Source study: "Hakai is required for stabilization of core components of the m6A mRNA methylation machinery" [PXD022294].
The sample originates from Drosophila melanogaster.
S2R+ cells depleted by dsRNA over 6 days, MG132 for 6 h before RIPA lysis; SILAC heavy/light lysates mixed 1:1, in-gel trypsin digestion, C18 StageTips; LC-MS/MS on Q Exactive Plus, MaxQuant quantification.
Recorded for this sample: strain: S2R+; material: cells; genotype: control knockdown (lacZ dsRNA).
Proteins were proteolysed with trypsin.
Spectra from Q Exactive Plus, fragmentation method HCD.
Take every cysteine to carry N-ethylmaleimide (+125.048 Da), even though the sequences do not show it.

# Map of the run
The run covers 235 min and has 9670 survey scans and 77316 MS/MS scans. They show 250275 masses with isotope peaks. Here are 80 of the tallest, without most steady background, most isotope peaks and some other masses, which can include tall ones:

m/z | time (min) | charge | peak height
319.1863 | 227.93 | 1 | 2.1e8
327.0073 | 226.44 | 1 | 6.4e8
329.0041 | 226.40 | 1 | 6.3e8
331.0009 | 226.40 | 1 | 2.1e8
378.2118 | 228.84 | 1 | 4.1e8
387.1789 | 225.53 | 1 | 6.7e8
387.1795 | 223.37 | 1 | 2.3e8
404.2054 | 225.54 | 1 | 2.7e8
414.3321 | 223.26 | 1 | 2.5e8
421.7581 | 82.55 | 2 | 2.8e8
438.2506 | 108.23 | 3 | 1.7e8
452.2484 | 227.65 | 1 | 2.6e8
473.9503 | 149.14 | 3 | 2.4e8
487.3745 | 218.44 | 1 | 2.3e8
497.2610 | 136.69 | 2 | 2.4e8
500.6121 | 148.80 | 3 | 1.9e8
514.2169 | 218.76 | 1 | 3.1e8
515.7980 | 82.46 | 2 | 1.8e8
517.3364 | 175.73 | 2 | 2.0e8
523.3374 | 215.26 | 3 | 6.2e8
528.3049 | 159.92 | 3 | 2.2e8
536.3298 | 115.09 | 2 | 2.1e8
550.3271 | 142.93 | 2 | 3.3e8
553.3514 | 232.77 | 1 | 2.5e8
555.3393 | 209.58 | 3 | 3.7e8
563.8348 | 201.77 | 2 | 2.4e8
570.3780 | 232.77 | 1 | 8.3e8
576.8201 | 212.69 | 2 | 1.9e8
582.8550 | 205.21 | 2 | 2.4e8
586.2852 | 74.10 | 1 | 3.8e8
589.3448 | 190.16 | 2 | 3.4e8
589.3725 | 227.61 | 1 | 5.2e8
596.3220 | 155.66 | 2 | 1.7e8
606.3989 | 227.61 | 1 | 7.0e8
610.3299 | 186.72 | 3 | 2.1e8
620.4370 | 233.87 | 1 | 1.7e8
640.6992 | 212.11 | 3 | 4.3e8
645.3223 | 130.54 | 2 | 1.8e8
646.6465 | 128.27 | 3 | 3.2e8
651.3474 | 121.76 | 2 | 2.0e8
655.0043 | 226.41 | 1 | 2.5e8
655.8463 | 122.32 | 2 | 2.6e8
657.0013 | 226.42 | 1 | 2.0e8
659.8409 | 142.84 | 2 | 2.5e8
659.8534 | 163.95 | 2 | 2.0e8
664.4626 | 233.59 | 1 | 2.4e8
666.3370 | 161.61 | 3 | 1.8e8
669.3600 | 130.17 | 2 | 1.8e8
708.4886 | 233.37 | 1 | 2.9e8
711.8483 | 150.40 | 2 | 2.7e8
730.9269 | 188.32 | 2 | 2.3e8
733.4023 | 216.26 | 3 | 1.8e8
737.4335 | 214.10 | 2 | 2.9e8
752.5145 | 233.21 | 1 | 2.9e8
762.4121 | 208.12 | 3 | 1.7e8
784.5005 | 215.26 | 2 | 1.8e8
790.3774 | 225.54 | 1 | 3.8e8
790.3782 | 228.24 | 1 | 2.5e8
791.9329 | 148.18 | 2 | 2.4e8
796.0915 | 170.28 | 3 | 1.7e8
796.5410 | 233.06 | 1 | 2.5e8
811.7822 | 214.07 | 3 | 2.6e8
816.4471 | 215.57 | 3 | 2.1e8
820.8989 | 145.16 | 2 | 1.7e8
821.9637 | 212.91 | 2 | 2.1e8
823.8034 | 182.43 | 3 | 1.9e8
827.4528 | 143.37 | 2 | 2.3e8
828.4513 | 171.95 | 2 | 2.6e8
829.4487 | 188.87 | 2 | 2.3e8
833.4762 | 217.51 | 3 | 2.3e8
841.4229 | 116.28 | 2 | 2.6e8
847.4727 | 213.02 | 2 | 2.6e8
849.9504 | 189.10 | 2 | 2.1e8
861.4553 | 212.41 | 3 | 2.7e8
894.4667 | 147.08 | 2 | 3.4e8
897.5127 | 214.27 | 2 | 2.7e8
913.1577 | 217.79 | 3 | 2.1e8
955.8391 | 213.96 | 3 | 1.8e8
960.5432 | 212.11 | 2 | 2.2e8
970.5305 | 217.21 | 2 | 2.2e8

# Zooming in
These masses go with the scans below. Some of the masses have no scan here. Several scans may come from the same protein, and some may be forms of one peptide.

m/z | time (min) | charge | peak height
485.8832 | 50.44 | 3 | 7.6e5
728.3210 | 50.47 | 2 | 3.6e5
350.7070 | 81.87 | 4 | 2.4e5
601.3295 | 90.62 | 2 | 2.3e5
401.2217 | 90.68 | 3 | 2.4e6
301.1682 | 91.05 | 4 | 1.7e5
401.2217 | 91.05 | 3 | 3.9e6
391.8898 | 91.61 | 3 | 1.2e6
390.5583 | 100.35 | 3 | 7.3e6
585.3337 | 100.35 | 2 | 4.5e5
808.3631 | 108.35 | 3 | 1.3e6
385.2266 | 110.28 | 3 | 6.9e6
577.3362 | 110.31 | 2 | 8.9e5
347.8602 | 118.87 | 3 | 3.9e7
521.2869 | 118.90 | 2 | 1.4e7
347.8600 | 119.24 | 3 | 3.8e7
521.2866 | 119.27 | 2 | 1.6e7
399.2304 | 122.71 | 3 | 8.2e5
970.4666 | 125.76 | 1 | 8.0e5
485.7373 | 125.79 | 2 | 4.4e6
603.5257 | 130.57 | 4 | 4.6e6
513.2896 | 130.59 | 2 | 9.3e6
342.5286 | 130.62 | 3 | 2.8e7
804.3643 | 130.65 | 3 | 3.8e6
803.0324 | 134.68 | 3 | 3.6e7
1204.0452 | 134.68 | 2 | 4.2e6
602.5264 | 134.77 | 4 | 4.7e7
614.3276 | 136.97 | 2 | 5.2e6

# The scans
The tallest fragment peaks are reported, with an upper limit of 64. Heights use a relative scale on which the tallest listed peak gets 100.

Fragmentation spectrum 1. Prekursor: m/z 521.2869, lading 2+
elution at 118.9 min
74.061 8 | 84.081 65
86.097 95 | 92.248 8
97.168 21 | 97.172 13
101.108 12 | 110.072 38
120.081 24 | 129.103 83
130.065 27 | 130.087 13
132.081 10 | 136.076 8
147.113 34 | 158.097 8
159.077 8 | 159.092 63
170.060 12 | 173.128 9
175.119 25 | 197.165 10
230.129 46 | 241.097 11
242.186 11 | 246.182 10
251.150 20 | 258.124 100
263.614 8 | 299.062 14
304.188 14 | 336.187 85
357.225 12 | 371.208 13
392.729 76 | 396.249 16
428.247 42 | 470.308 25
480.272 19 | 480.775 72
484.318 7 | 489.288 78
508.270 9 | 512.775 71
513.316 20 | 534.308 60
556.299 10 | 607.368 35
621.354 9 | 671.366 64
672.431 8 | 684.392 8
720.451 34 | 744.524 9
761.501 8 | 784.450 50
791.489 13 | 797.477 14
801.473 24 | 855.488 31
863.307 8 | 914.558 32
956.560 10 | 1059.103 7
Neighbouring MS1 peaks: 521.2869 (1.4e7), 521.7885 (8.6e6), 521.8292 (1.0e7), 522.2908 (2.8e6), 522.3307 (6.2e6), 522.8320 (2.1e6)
Match: WALHIM[Oxidation]VR, very high, 99%
From: GH01576p (msk, Q86NK4)
What each peak is:
- immonium L/I, 86.097
- immonium H, 110.072
- immonium W, 159.092
- y1, 175.119
- a2, 230.129
- LH internal, 251.150
- b2, 258.124
- y5-CH4SO 2+, 304.188
- y5 2+, 336.187
- y3-CH4SO, 357.225
- b3, 371.208
- y6 2+, 392.729
- y7-CH4SO 2+, 396.249
- y7 2+, 428.247
- y4-CH4SO, 470.308
- a4, 480.272
- prec-CH4SO 2+, 489.288
- b4, 508.270
- prec-NH3 2+, 512.775
- y4, 534.308
- y5-CH4SO, 607.368
- b5, 621.354
- y5, 671.366
- y6-CH4SO, 720.451
- y6, 784.450
- y7-CH4SO, 791.489
- y7, 855.488

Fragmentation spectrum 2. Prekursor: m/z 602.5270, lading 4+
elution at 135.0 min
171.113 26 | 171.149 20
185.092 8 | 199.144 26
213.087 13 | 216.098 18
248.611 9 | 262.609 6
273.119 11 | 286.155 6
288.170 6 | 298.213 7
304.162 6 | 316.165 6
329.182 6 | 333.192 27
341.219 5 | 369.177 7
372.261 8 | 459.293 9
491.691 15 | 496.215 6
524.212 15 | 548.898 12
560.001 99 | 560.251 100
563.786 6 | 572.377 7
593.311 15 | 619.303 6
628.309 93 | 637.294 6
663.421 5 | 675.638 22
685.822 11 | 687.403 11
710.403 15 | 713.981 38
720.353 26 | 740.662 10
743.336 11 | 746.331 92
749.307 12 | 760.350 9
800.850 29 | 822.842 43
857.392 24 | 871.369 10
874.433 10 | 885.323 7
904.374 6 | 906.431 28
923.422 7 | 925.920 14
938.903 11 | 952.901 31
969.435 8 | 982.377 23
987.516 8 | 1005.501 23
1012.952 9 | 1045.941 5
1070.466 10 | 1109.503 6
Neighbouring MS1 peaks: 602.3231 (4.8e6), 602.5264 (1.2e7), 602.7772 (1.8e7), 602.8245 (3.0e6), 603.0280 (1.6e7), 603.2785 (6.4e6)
Match: AVPDSSHLDDDERTEFPYWK, very high, 99%
From: GH01576p (msk, Q86NK4)
What each peak is:
- b2, 171.113
- y2-NH3, 316.165
- y2, 333.192
- PDSSH internal, 524.212
- y18 4+, 560.001
- y18 4+ isotope, 560.251
- y8 2+, 563.786
- y4, 593.311
- y9-H2O 2+, 619.303
- y9 2+, 628.309
- PDSSHL internal, 637.294
- y16 3+, 675.638
- y10 2+, 685.822
- y17 3+, 713.981
- y11 2+, 743.336
- y18 3+, 746.331
- y12 2+, 800.850
- y13 2+, 857.392
- y14 2+, 925.920
- y15 2+, 969.435
- y16 2+, 1012.952
- y17 2+, 1070.466

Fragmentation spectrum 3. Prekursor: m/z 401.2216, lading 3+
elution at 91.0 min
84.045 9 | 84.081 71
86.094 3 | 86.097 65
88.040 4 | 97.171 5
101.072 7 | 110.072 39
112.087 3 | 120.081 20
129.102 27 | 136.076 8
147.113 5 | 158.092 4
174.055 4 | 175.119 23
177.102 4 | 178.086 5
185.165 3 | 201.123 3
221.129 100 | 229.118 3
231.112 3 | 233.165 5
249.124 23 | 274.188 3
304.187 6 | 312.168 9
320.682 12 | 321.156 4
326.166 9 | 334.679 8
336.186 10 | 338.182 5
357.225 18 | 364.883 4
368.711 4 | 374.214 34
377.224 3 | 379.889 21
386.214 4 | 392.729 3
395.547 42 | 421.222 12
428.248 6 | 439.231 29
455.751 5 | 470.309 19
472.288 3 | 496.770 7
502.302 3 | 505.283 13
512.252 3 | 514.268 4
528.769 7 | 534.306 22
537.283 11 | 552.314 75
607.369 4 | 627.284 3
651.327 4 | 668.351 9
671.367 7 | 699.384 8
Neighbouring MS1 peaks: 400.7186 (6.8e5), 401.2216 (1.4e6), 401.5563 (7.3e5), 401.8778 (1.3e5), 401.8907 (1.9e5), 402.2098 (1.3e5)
Compared with scan 1, the neutral mass is about 160.08 Da heavier. Recurring here: scan 1's y1, y4, y5, y5 2+, y6 2+ and y7 2+. Shifted by that mass: that scan's b4 to 668.351 (b5 here).
Match: KW[Dioxidation]ALHIM[Oxidation]VR, high, 90%
From: GH01576p (msk, Q86NK4)
What each peak is:
- immonium K-NH3, 84.081
- immonium L/I, 86.097
- immonium H, 110.072
- immonium R-NH3, 112.087
- y1-NH3, 158.092
- y1, 175.119
- y2, 274.188
- y5-CH4SO 2+, 304.187
- b5-NH3 2+, 326.166
- b5 2+, 334.679
- y5 2+, 336.186
- y3-CH4SO, 357.225
- prec-CH4SO 3+, 379.889
- y6 2+, 392.729
- prec-NH3 3+, 395.547
- y3, 421.222
- y7 2+, 428.248
- y4-CH4SO, 470.309
- y8-CH4SO 2+, 505.283
- b8 2+, 514.268
- y8-NH3 2+, 528.769
- y4, 534.306
- y8 2+, 537.283
- y5-CH4SO, 607.369
- b5-NH3, 651.327
- b5, 668.351
- y5, 671.367

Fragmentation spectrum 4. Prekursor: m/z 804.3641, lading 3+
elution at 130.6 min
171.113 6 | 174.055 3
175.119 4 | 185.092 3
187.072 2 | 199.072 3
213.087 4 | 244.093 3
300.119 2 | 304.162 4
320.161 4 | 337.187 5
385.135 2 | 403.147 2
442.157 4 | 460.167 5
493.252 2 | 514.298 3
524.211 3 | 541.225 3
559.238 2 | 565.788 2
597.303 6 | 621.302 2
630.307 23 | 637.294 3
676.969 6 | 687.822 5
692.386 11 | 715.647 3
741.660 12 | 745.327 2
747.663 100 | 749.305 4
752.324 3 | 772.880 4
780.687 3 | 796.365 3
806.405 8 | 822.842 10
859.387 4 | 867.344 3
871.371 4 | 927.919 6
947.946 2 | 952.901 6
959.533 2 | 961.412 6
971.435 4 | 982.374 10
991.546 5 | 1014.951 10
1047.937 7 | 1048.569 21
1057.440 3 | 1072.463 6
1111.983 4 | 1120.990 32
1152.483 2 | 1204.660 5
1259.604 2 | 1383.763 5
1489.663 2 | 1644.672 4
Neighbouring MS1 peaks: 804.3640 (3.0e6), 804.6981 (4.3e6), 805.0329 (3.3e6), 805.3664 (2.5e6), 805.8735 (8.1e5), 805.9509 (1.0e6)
Relative to scan 2, the neutral mass is about 3.99 Da heavier. Shared peaks include that scan's b2. Shifted by that mass, divided by the ion's charge: scan 2's y2 to 337.187, y4 to 597.303, y8 2+ to 565.788, y9 2+ to 630.307, y10 2+ to 687.822.
Match: AVPDSSHLDDDERTEFPYW[Trp->Kynurenin]K, high, 90%
From: GH01576p (msk, Q86NK4)
What each peak is:
- b2, 171.113
- PDS internal, 300.119
- y2-NH3, 320.161
- y2, 337.187
- PDSSH internal, 524.211
- y8 2+, 565.788
- y4, 597.303
- y9-H2O 2+, 621.302
- y9 2+, 630.307
- PDSSHL internal, 637.294
- y10 2+, 687.822
- y11 2+, 745.327
- y18 3+, 747.663
- y19 3+, 780.687
- y13 2+, 859.387
- y14 2+, 927.919
- y15 2+, 971.435
- y16 2+, 1014.951
- y17 2+, 1072.463
- y18-H2O 2+, 1111.983
- y18 2+, 1120.990
- b11, 1152.483
- y9, 1259.604
- y11, 1489.663

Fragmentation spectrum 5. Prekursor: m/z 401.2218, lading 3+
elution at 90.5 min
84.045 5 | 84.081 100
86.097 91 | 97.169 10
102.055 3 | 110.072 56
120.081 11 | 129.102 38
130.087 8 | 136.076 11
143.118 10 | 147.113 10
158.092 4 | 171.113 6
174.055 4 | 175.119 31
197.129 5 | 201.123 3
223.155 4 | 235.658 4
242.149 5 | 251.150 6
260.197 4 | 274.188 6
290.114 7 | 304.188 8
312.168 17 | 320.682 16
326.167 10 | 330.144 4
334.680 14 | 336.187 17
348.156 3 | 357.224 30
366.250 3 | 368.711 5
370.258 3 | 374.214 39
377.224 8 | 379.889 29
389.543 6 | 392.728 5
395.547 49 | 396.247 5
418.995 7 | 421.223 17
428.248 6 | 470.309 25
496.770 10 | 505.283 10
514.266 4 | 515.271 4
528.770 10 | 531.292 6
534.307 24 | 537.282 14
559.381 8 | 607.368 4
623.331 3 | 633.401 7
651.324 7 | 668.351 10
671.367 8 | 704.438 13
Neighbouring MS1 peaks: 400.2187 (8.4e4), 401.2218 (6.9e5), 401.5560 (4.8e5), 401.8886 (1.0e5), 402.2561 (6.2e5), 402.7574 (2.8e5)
Same precursor as scan 3 and at about the same time. Recurring here: that scan's y2, y3, y4, y5, y5 2+, y6 2+, y7 2+ and y8 2+.
Match: KW[Dioxidation]ALHIM[Oxidation]VR, high, 90%
From: GH01576p (msk, Q86NK4)
What each peak is:
- immonium K-NH3, 84.081
- immonium L/I, 86.097
- immonium H, 110.072
- y1-NH3, 158.092
- y1, 175.119
- LH-CO internal, 223.155
- LH internal, 251.150
- y2, 274.188
- W[Dioxidation]A internal, 290.114
- y5-CH4SO 2+, 304.188
- b5-NH3 2+, 326.167
- b2-NH3, 330.144
- b5 2+, 334.680
- y5 2+, 336.187
- y3-CH4SO, 357.224
- prec-CH4SO 3+, 379.889
- y6 2+, 392.728
- prec-NH3 3+, 395.547
- y7-CH4SO 2+, 396.247
- y3, 421.223
- y7 2+, 428.248
- y4-CH4SO, 470.309
- y8-CH4SO 2+, 505.283
- y8-NH3 2+, 528.770
- b4, 531.292
- y4, 534.307
- y8 2+, 537.282
- y5-CH4SO, 607.368
- b5-NH3, 651.324
- b5, 668.351
- y5, 671.367

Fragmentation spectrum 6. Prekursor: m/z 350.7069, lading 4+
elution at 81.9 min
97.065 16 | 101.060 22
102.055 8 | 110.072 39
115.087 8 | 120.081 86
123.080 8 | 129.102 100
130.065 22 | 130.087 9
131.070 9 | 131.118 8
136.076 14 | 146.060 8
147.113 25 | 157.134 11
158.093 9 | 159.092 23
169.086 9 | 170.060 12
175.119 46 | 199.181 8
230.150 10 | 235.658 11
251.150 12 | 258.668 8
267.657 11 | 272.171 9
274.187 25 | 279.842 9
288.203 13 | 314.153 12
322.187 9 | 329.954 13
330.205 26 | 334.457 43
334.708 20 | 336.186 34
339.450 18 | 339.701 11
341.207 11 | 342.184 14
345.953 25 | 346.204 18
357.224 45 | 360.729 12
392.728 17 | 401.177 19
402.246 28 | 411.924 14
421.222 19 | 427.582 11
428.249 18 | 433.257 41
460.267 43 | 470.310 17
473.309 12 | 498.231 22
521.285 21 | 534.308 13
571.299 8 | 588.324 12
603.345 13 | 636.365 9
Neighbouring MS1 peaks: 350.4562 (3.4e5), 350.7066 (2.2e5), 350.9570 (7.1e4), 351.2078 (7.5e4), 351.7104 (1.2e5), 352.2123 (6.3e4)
Match: TKKWALHIM[Oxidation]VR as its M+1 isotope, very high, 99%
From: GH01576p (msk, Q86NK4)
What each peak is:
- immonium H, 110.072
- y1-NH3, 158.093
- immonium W, 159.092
- y1, 175.119
- b2, 230.150
- y4-CH4SO 2+, 235.658
- y4 2+, 267.657
- y2, 274.187
- ALH internal, 322.187
- prec-CH4SO 4+, 334.457
- prec-CH4SO 4+ isotope, 334.708
- y5 2+, 336.186
- prec-H2O 4+, 345.953
- prec-NH3 4+, 346.204
- y3-CH4SO, 357.224
- y6-CH4SO 2+, 360.729
- y6 2+, 392.728
- y3, 421.222
- y7 2+, 428.249
- b7 2+, 433.257
- y4-CH4SO, 470.310
- y8 2+, 521.285
- y4, 534.308

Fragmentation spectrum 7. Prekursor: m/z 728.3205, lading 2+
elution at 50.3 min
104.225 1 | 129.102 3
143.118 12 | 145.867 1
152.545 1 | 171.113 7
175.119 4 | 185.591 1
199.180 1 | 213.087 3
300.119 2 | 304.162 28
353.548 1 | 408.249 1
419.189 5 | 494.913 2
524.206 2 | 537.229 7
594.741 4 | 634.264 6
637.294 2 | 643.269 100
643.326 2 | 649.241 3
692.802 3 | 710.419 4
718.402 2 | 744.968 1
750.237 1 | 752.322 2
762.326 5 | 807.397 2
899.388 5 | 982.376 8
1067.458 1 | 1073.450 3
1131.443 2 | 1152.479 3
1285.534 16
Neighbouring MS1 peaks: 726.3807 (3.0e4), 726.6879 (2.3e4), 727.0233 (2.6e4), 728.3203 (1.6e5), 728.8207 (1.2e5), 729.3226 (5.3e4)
Compared with scan 2, the neutral mass is about 951.45 Da lighter. Recurring here: scan 2's b2. Shifted by that mass, divided by the ion's charge: that scan's y16 2+ to 537.229 (y9 2+ here), y17 2+ to 594.741 (y10 2+ here).
Match: AVPDSSHLDDDER, very high, 99%
From: GH01576p (msk, Q86NK4)
What each peak is:
- a2, 143.118
- b2, 171.113
- y1, 175.119
- PD internal, 213.087
- PDS internal, 300.119
- y2, 304.162
- y3, 419.189
- y9 2+, 537.229
- y10 2+, 594.741
- y11-H2O 2+, 634.264
- PDSSHL internal, 637.294
- y11 2+, 643.269
- y5, 649.241
- y12 2+, 692.802
- y6, 762.326
- b8, 807.397
- y7, 899.388
- y9, 1073.450
- b11, 1152.479
- y11, 1285.534

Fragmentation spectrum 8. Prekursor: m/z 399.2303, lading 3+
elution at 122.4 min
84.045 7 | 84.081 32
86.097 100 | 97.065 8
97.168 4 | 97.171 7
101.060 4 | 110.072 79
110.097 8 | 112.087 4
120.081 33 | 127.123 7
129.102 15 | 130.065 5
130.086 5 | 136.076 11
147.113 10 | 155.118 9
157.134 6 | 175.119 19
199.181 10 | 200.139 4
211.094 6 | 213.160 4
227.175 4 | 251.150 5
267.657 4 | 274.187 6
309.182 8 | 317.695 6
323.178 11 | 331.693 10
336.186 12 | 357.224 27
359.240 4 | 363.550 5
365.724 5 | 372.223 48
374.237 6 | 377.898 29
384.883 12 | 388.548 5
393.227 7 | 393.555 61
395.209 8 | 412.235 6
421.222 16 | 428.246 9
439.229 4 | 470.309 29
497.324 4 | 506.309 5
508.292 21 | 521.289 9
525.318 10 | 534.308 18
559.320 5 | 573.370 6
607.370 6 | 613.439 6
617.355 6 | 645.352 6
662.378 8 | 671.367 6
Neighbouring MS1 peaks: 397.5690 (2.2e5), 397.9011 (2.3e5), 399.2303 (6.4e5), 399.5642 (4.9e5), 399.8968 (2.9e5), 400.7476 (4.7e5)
Relative to scan 3, the neutral mass is about 5.97 Da lighter. Shared peaks include that scan's y1, y2, y3, y4, y5, y5 2+ and y7 2+. Moved by the same mass, divided by the ion's charge: that scan's b5 to 662.378, b5 2+ to 331.693.
Match: [Delta:H(2)C(2)]-KWALHIM[Oxidation]VR, high, 85%
From: GH01576p (msk, Q86NK4)
What each peak is:
- immonium K-NH3, 84.081
- immonium L/I, 86.097
- immonium H, 110.072
- immonium R-NH3, 112.087
- a1, 127.123
- b1, 155.118
- y1, 175.119
- LH internal, 251.150
- y4 2+, 267.657
- y2, 274.187
- b5-NH3 2+, 323.178
- b5 2+, 331.693
- y5 2+, 336.186
- y3-CH4SO, 357.224
- prec-CH4SO 3+, 377.898
- prec-H2O 3+, 393.227
- prec-NH3 3+, 393.555
- b3-NH3, 395.209
- b3, 412.235
- y3, 421.222
- y7 2+, 428.246
- y4-CH4SO, 470.309
- a4, 497.324
- b4-NH3, 508.292
- y8 2+, 521.289
- b4, 525.318
- y4, 534.308
- y5-CH4SO, 607.370
- b5-NH3, 645.352
- b5, 662.378
- y5, 671.367

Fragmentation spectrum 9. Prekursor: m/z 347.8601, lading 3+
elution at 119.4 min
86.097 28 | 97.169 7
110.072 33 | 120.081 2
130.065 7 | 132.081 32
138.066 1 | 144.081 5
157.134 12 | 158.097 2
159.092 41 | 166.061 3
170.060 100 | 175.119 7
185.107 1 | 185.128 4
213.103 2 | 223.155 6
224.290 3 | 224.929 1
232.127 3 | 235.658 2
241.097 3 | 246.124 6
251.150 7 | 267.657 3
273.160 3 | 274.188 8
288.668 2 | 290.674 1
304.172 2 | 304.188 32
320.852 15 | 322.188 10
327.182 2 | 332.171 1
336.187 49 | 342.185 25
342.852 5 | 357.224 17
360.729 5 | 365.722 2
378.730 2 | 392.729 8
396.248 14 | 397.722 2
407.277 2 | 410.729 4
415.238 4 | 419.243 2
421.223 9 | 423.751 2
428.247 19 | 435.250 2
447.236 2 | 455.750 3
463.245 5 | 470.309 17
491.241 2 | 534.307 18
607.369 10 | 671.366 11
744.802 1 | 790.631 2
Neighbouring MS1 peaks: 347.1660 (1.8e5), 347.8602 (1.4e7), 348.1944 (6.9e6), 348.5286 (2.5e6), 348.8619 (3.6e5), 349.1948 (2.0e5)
The same neutral mass as scan 1, at another charge. Shared peaks include that scan's y1, y4, y5, y5 2+, y6 2+ and y7 2+.
Match: WALHIM[Oxidation]VR, very high, 99%
From: GH01576p (msk, Q86NK4)
What each peak is:
- immonium L/I, 86.097
- immonium H, 110.072
- AL-CO internal, 157.134
- immonium W, 159.092
- y1, 175.119
- AL internal, 185.128
- LH-CO internal, 223.155
- y4-CH4SO 2+, 235.658
- LH internal, 251.150
- y4 2+, 267.657
- y2, 274.188
- y5-CH4SO 2+, 304.188
- ALH internal, 322.188
- y5 2+, 336.187
- prec-NH3 3+, 342.185
- y3-CH4SO, 357.224
- y6-CH4SO 2+, 360.729
- y6 2+, 392.729
- y7-CH4SO 2+, 396.248
- y3, 421.223
- y7 2+, 428.247
- y4-CH4SO, 470.309
- y4, 534.307
- y5-CH4SO, 607.369
- y5, 671.366

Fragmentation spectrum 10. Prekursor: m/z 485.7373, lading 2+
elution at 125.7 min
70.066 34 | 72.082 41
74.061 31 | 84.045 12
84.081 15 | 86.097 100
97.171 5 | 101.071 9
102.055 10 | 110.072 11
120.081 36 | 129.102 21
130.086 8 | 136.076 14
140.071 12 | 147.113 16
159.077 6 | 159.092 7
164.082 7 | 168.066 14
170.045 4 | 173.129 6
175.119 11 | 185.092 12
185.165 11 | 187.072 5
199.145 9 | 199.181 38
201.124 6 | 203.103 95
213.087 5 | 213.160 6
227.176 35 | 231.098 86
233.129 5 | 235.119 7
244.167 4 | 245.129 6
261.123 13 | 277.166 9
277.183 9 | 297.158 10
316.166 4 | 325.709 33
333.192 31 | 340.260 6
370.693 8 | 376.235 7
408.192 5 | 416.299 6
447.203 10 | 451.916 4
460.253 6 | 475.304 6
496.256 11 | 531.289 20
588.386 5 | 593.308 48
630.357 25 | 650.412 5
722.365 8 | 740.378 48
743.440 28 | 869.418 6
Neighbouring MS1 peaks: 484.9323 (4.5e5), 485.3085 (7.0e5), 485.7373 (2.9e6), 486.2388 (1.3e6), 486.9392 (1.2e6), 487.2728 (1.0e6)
Match: TEFPYWK, very high, 99%
From: GH01576p (msk, Q86NK4)
What each peak is:
- immonium P, 70.066
- a1, 74.061
- immonium E-H2O, 84.045
- immonium K-NH3, 84.081
- immonium E, 102.055
- immonium F, 120.081
- y1-H2O, 129.102
- y1-NH3, 130.086
- immonium Y, 136.076
- y1, 147.113
- immonium W, 159.092
- a2, 203.103
- b2-H2O, 213.087
- b2, 231.098
- PY-CO internal, 233.129
- FP internal, 245.129
- PY internal, 261.123
- y4 2+, 297.158
- y2-NH3, 316.166
- y2, 333.192
- y5 2+, 370.693
- FPY internal, 408.192
- PYW internal, 447.203
- y3, 496.256
- y4, 593.308
- y5, 740.378
- y6, 869.418

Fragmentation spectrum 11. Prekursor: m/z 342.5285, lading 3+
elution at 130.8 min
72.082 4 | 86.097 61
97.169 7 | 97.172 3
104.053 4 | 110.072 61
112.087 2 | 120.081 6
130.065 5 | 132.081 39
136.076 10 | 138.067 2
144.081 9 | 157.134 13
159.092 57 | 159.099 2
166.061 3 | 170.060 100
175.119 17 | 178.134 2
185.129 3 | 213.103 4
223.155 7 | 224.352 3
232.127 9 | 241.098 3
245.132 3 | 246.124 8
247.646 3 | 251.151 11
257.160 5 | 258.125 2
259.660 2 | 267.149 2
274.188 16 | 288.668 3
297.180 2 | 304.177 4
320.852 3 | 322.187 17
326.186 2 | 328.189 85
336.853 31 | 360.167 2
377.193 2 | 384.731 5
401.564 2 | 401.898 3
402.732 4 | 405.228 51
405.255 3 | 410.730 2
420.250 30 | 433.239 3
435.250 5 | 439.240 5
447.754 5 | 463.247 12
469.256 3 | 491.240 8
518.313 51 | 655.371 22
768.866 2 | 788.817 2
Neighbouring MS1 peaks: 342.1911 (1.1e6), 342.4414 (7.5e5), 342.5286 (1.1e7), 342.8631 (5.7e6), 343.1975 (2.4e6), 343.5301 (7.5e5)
Against scan 9, this peptide measures about 15.99 Da lighter. Shared peaks include that scan's y1 and y2. Shifted by that mass, divided by the ion's charge: that scan's y3 to 405.228, y4 to 518.313, y4 2+ to 259.660, y5 to 655.371, y5 2+ to 328.189.
Match: WALHIMVR, very high, 99%
From: GH01576p (msk, Q86NK4)
What each peak is:
- immonium V, 72.082
- immonium L/I, 86.097
- immonium M, 104.053
- immonium H, 110.072
- immonium R-NH3, 112.087
- AL-CO internal, 157.134
- immonium W, 159.092
- y1, 175.119
- AL internal, 185.129
- LH-CO internal, 223.155
- IM internal, 245.132
- LH internal, 251.151
- y2-NH3, 257.160
- b2, 258.125
- y4 2+, 259.660
- y2, 274.188
- ALH internal, 322.187
- y5 2+, 328.189
- prec-NH3 3+, 336.853
- y6 2+, 384.731
- y3, 405.228
- y7 2+, 420.250
- y4, 518.313
- y5, 655.371

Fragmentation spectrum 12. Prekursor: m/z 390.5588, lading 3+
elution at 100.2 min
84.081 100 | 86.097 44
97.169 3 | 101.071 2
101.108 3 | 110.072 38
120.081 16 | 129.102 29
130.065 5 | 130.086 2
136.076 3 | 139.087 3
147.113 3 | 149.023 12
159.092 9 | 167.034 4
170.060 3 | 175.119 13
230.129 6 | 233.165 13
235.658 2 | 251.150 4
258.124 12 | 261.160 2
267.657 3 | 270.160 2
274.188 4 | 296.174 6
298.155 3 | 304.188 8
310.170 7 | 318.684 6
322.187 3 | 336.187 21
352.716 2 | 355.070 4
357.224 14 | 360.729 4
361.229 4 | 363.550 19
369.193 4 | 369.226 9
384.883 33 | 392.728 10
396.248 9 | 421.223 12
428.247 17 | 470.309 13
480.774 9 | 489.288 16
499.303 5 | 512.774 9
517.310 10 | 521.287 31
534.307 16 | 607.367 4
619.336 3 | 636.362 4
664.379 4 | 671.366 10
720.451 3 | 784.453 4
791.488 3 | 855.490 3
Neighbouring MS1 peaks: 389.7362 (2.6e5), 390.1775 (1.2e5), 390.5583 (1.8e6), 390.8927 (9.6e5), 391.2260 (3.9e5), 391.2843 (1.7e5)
Compared with scan 8, this peptide measures about 26.01 Da lighter. The peaks in common include that scan's y2, y3, y4, y4 2+, y5, y5 2+, y7 2+ and y8 2+. Shifted by that mass, divided by the ion's charge: that scan's b4 to 499.303, b5 to 636.362, b5 2+ to 318.684.
Match: KWALHIM[Oxidation]VR, very high, 99%
From: GH01576p (msk, Q86NK4)
What each peak is:
- immonium K-NH3, 84.081
- immonium L/I, 86.097
- a1, 101.108
- immonium H, 110.072
- immonium W, 159.092
- y1, 175.119
- WA-CO internal, 230.129
- y4-CH4SO 2+, 235.658
- LH internal, 251.150
- WA internal, 258.124
- y4 2+, 267.657
- y2, 274.188
- b2-NH3, 298.155
- y5-CH4SO 2+, 304.188
- b5-NH3 2+, 310.170
- b5 2+, 318.684
- ALH internal, 322.187
- y5 2+, 336.187
- y3-CH4SO, 357.224
- y6-CH4SO 2+, 360.729
- b3-NH3, 369.193
- prec-CH4SO 3+, 369.226
- prec-NH3 3+, 384.883
- y6 2+, 392.728
- y7-CH4SO 2+, 396.248
- y3, 421.223
- y7 2+, 428.247
- y4-CH4SO, 470.309
- y8-CH4SO 2+, 489.288
- b4, 499.303
- y8-NH3 2+, 512.774
- y8 2+, 521.287
- y4, 534.307
- y5-CH4SO, 607.367
- b5-NH3, 619.336
- b5, 636.362
- y5, 671.366
- y6-CH4SO, 720.451
- y6, 784.453
- y7-CH4SO, 791.488
- y7, 855.490

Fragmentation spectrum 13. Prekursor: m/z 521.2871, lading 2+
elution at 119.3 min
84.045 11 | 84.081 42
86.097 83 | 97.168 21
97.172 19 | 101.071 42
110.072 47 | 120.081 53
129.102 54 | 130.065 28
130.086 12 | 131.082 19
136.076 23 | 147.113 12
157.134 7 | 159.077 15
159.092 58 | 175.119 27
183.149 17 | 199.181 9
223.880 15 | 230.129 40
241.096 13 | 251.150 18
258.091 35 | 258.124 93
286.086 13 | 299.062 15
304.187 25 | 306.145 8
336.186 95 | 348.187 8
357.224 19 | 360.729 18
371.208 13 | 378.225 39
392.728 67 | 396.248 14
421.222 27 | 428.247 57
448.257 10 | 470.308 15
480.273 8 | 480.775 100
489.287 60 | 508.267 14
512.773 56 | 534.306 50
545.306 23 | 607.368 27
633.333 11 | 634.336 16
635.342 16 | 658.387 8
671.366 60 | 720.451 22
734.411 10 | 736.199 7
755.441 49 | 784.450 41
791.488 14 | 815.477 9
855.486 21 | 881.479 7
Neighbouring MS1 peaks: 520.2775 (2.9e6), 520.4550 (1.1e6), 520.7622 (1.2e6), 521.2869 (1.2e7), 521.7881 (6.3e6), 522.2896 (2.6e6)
Same precursor as scan 1 and at about the same time. Recurring here: scan 1's y1, y4, y5, y5 2+, y6, y6 2+, y7 and y7 2+.
Match: WALHIM[Oxidation]VR, very high, 99%
From: GH01576p (msk, Q86NK4)
What each peak is:
- immonium L/I, 86.097
- immonium H, 110.072
- immonium W, 159.092
- y1, 175.119
- a2, 230.129
- LH internal, 251.150
- b2, 258.124
- y5-CH4SO 2+, 304.187
- y5 2+, 336.186
- y3-CH4SO, 357.224
- y6-CH4SO 2+, 360.729
- b3, 371.208
- y6 2+, 392.728
- y7-CH4SO 2+, 396.248
- y3, 421.222
- y7 2+, 428.247
- y4-CH4SO, 470.308
- a4, 480.273
- prec-CH4SO 2+, 489.287
- b4, 508.267
- prec-NH3 2+, 512.773
- y4, 534.306
- y5-CH4SO, 607.368
- y5, 671.366
- y6-CH4SO, 720.451
- y6, 784.450
- y7-CH4SO, 791.488
- y7, 855.486

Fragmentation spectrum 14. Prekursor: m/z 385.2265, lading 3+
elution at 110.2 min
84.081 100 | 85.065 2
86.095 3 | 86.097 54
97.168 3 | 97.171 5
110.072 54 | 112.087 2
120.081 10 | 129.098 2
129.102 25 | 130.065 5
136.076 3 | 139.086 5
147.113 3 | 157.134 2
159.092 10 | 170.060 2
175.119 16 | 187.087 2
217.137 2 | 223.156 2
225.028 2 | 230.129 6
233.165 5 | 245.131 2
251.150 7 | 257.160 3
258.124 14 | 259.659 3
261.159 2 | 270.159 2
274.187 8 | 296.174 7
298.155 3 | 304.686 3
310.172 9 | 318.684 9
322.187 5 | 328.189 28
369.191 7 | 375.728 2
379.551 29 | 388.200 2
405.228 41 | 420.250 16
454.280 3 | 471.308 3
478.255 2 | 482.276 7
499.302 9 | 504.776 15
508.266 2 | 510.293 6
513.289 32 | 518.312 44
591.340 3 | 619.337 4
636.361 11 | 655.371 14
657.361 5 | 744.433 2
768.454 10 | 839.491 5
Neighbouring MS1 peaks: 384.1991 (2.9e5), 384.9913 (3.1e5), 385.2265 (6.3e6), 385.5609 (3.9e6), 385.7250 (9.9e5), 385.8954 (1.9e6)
Relative to scan 12, this peptide measures about 16.00 Da lighter. Shared peaks include that scan's b4, b5, b5 2+, y1 and y2. Moved by the same mass, divided by the ion's charge: scan 12's y3 to 405.228, y4 to 518.312, y4 2+ to 259.659, y5 to 655.371, y5 2+ to 328.189.
Match: KWALHIMVR, very high, 99%
From: GH01576p (msk, Q86NK4)
What each peak is:
- immonium K-NH3, 84.081
- immonium L/I, 86.097
- immonium H, 110.072
- immonium R-NH3, 112.087
- immonium W, 159.092
- y1, 175.119
- IM-CO internal, 217.137
- LH-CO internal, 223.156
- WA-CO internal, 230.129
- IM internal, 245.131
- LH internal, 251.150
- y2-NH3, 257.160
- WA internal, 258.124
- y4 2+, 259.659
- y2, 274.187
- b2-NH3, 298.155
- b5-NH3 2+, 310.172
- b5 2+, 318.684
- ALH internal, 322.187
- y5 2+, 328.189
- b3-NH3, 369.191
- prec-NH3 3+, 379.551
- y3-NH3, 388.200
- y3, 405.228
- y7 2+, 420.250
- a4, 471.308
- b4-NH3, 482.276
- b4, 499.302
- y8-NH3 2+, 504.776
- WALH internal, 508.266
- y8 2+, 513.289
- y4, 518.312
- b5-NH3, 619.337
- b5, 636.361
- y5, 655.371
- y6, 768.454
- y7, 839.491

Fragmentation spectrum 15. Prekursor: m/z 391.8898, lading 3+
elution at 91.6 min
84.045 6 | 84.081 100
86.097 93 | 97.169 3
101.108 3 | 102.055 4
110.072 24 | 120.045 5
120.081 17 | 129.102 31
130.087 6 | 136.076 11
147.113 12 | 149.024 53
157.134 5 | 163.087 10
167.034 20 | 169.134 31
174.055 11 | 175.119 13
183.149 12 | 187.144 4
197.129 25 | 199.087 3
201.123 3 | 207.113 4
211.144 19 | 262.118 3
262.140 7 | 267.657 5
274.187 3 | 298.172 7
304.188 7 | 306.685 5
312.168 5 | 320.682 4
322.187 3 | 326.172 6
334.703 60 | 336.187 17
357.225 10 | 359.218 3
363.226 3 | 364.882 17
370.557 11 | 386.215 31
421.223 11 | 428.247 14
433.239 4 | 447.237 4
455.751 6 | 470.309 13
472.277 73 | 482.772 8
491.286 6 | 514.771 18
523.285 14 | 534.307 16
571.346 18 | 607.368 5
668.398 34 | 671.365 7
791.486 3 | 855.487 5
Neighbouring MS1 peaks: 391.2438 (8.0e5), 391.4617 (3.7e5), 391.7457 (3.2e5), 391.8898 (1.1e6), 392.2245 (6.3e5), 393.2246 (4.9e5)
Against scan 12, the neutral mass is about 3.99 Da heavier. Recurring here: that scan's y2, y3, y4, y4 2+, y5, y5 2+, y7 and y7 2+. Shifted by that mass, divided by the ion's charge: scan 12's b5 2+ to 320.682, y8 2+ to 523.285.
Match: KW[Trp->Kynurenin]ALHIM[Oxidation]VR, high, 90%
From: GH01576p (msk, Q86NK4)
What each peak is:
- immonium K-NH3, 84.081
- immonium L/I, 86.097
- a1, 101.108
- immonium H, 110.072
- y1, 175.119
- y4 2+, 267.657
- y2, 274.187
- y5-CH4SO 2+, 304.188
- b5-NH3 2+, 312.168
- b5 2+, 320.682
- ALH internal, 322.187
- y5 2+, 336.187
- y3-CH4SO, 357.225
- prec-CH4SO 3+, 370.557
- prec-NH3 3+, 386.215
- y3, 421.223
- y7 2+, 428.247
- y4-CH4SO, 470.309
- y8-CH4SO 2+, 491.286
- y8-NH3 2+, 514.771
- y8 2+, 523.285
- y4, 534.307
- y5-CH4SO, 607.368
- y5, 671.365
- y7-CH4SO, 791.486
- y7, 855.487

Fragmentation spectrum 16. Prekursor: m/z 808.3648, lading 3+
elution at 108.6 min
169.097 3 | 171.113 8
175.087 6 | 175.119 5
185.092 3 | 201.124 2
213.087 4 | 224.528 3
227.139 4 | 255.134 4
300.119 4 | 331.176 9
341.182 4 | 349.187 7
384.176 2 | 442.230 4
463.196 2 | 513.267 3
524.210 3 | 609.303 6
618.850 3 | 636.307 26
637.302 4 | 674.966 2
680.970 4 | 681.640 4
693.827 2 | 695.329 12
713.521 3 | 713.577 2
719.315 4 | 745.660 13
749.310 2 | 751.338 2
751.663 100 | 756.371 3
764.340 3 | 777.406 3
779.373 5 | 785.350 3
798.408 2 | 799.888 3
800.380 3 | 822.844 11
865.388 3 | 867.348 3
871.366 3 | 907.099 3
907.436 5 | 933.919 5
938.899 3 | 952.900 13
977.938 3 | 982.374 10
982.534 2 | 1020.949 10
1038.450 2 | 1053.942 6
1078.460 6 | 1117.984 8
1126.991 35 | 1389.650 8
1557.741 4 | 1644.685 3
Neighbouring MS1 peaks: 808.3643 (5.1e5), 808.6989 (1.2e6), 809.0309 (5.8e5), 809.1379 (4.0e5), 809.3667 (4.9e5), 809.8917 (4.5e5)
Relative to scan 2, this peptide measures about 15.99 Da heavier. The peaks in common include scan 2's b2. Moved by the same mass, divided by the ion's charge: scan 2's y2 to 349.187, y4 to 609.303, y9 2+ to 636.307, y11 2+ to 751.338, y13 2+ to 865.388.
Match: AVPDSSHLDDDERTEFPYW[Oxidation]K, moderate, 75%
From: GH01576p (msk, Q86NK4), if the peptide is right
What each peak is:
- b2, 171.113
- PDS internal, 300.119
- y2-H2O, 331.176
- y2, 349.187
- PYW[Oxidation] internal, 463.196
- PDSSH internal, 524.210
- y4, 609.303
- y9 2+, 636.307
- b13 2+, 719.315
- y11 2+, 751.338
- y18 3+, 751.663
- y5, 756.371
- y13 2+, 865.388
- y14 2+, 933.919
- y16 2+, 1020.949
- y17 2+, 1078.460
- y18-H2O 2+, 1117.984
- y18 2+, 1126.991

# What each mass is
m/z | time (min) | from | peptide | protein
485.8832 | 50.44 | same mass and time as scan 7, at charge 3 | AVPDSSHLDDDER | msk
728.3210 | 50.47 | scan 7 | AVPDSSHLDDDER | msk
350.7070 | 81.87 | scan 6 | TKKWALHIM[Oxidation]VR as its M+1 isotope | msk
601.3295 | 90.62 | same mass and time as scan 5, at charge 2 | KW[Dioxidation]ALHIM[Oxidation]VR | msk
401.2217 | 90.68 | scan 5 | KW[Dioxidation]ALHIM[Oxidation]VR | msk
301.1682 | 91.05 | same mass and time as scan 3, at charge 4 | KW[Dioxidation]ALHIM[Oxidation]VR | msk
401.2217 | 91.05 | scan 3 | KW[Dioxidation]ALHIM[Oxidation]VR | msk
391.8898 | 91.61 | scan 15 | KW[Trp->Kynurenin]ALHIM[Oxidation]VR | msk
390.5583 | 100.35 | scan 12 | KWALHIM[Oxidation]VR | msk
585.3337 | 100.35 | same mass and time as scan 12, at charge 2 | KWALHIM[Oxidation]VR | msk
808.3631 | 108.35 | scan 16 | AVPDSSHLDDDERTEFPYW[Oxidation]K (uncertain) | msk, if the peptide is right
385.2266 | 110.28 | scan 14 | KWALHIMVR | msk
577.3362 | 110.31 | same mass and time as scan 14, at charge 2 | KWALHIMVR | msk
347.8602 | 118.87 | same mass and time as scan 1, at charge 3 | WALHIM[Oxidation]VR | msk
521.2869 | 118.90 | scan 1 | WALHIM[Oxidation]VR | msk
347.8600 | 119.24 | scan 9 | WALHIM[Oxidation]VR | msk
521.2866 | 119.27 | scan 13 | WALHIM[Oxidation]VR | msk
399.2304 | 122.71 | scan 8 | [Delta:H(2)C(2)]-KWALHIM[Oxidation]VR | msk
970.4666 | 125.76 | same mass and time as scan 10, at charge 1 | TEFPYWK | msk
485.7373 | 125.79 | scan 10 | TEFPYWK | msk
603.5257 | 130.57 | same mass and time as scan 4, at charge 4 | AVPDSSHLDDDERTEFPYW[Trp->Kynurenin]K | msk
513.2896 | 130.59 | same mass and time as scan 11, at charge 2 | WALHIMVR | msk
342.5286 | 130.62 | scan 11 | WALHIMVR | msk
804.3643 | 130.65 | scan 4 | AVPDSSHLDDDERTEFPYW[Trp->Kynurenin]K | msk
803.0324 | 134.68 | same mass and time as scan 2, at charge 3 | AVPDSSHLDDDERTEFPYWK | msk
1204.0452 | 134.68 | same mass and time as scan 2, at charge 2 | AVPDSSHLDDDERTEFPYWK | msk
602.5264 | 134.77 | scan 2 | AVPDSSHLDDDERTEFPYWK | msk
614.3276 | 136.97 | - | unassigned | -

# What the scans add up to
- Scans 1, 2, 3, 4, 5, 6, 7, 8, 9, 10, 11, 12, 13, 14 and 15: 6 peptides of GH01576p (msk, Q86NK4). These scans cover residues 241-271 of its 1049 residues. Scan 16 may belong here too.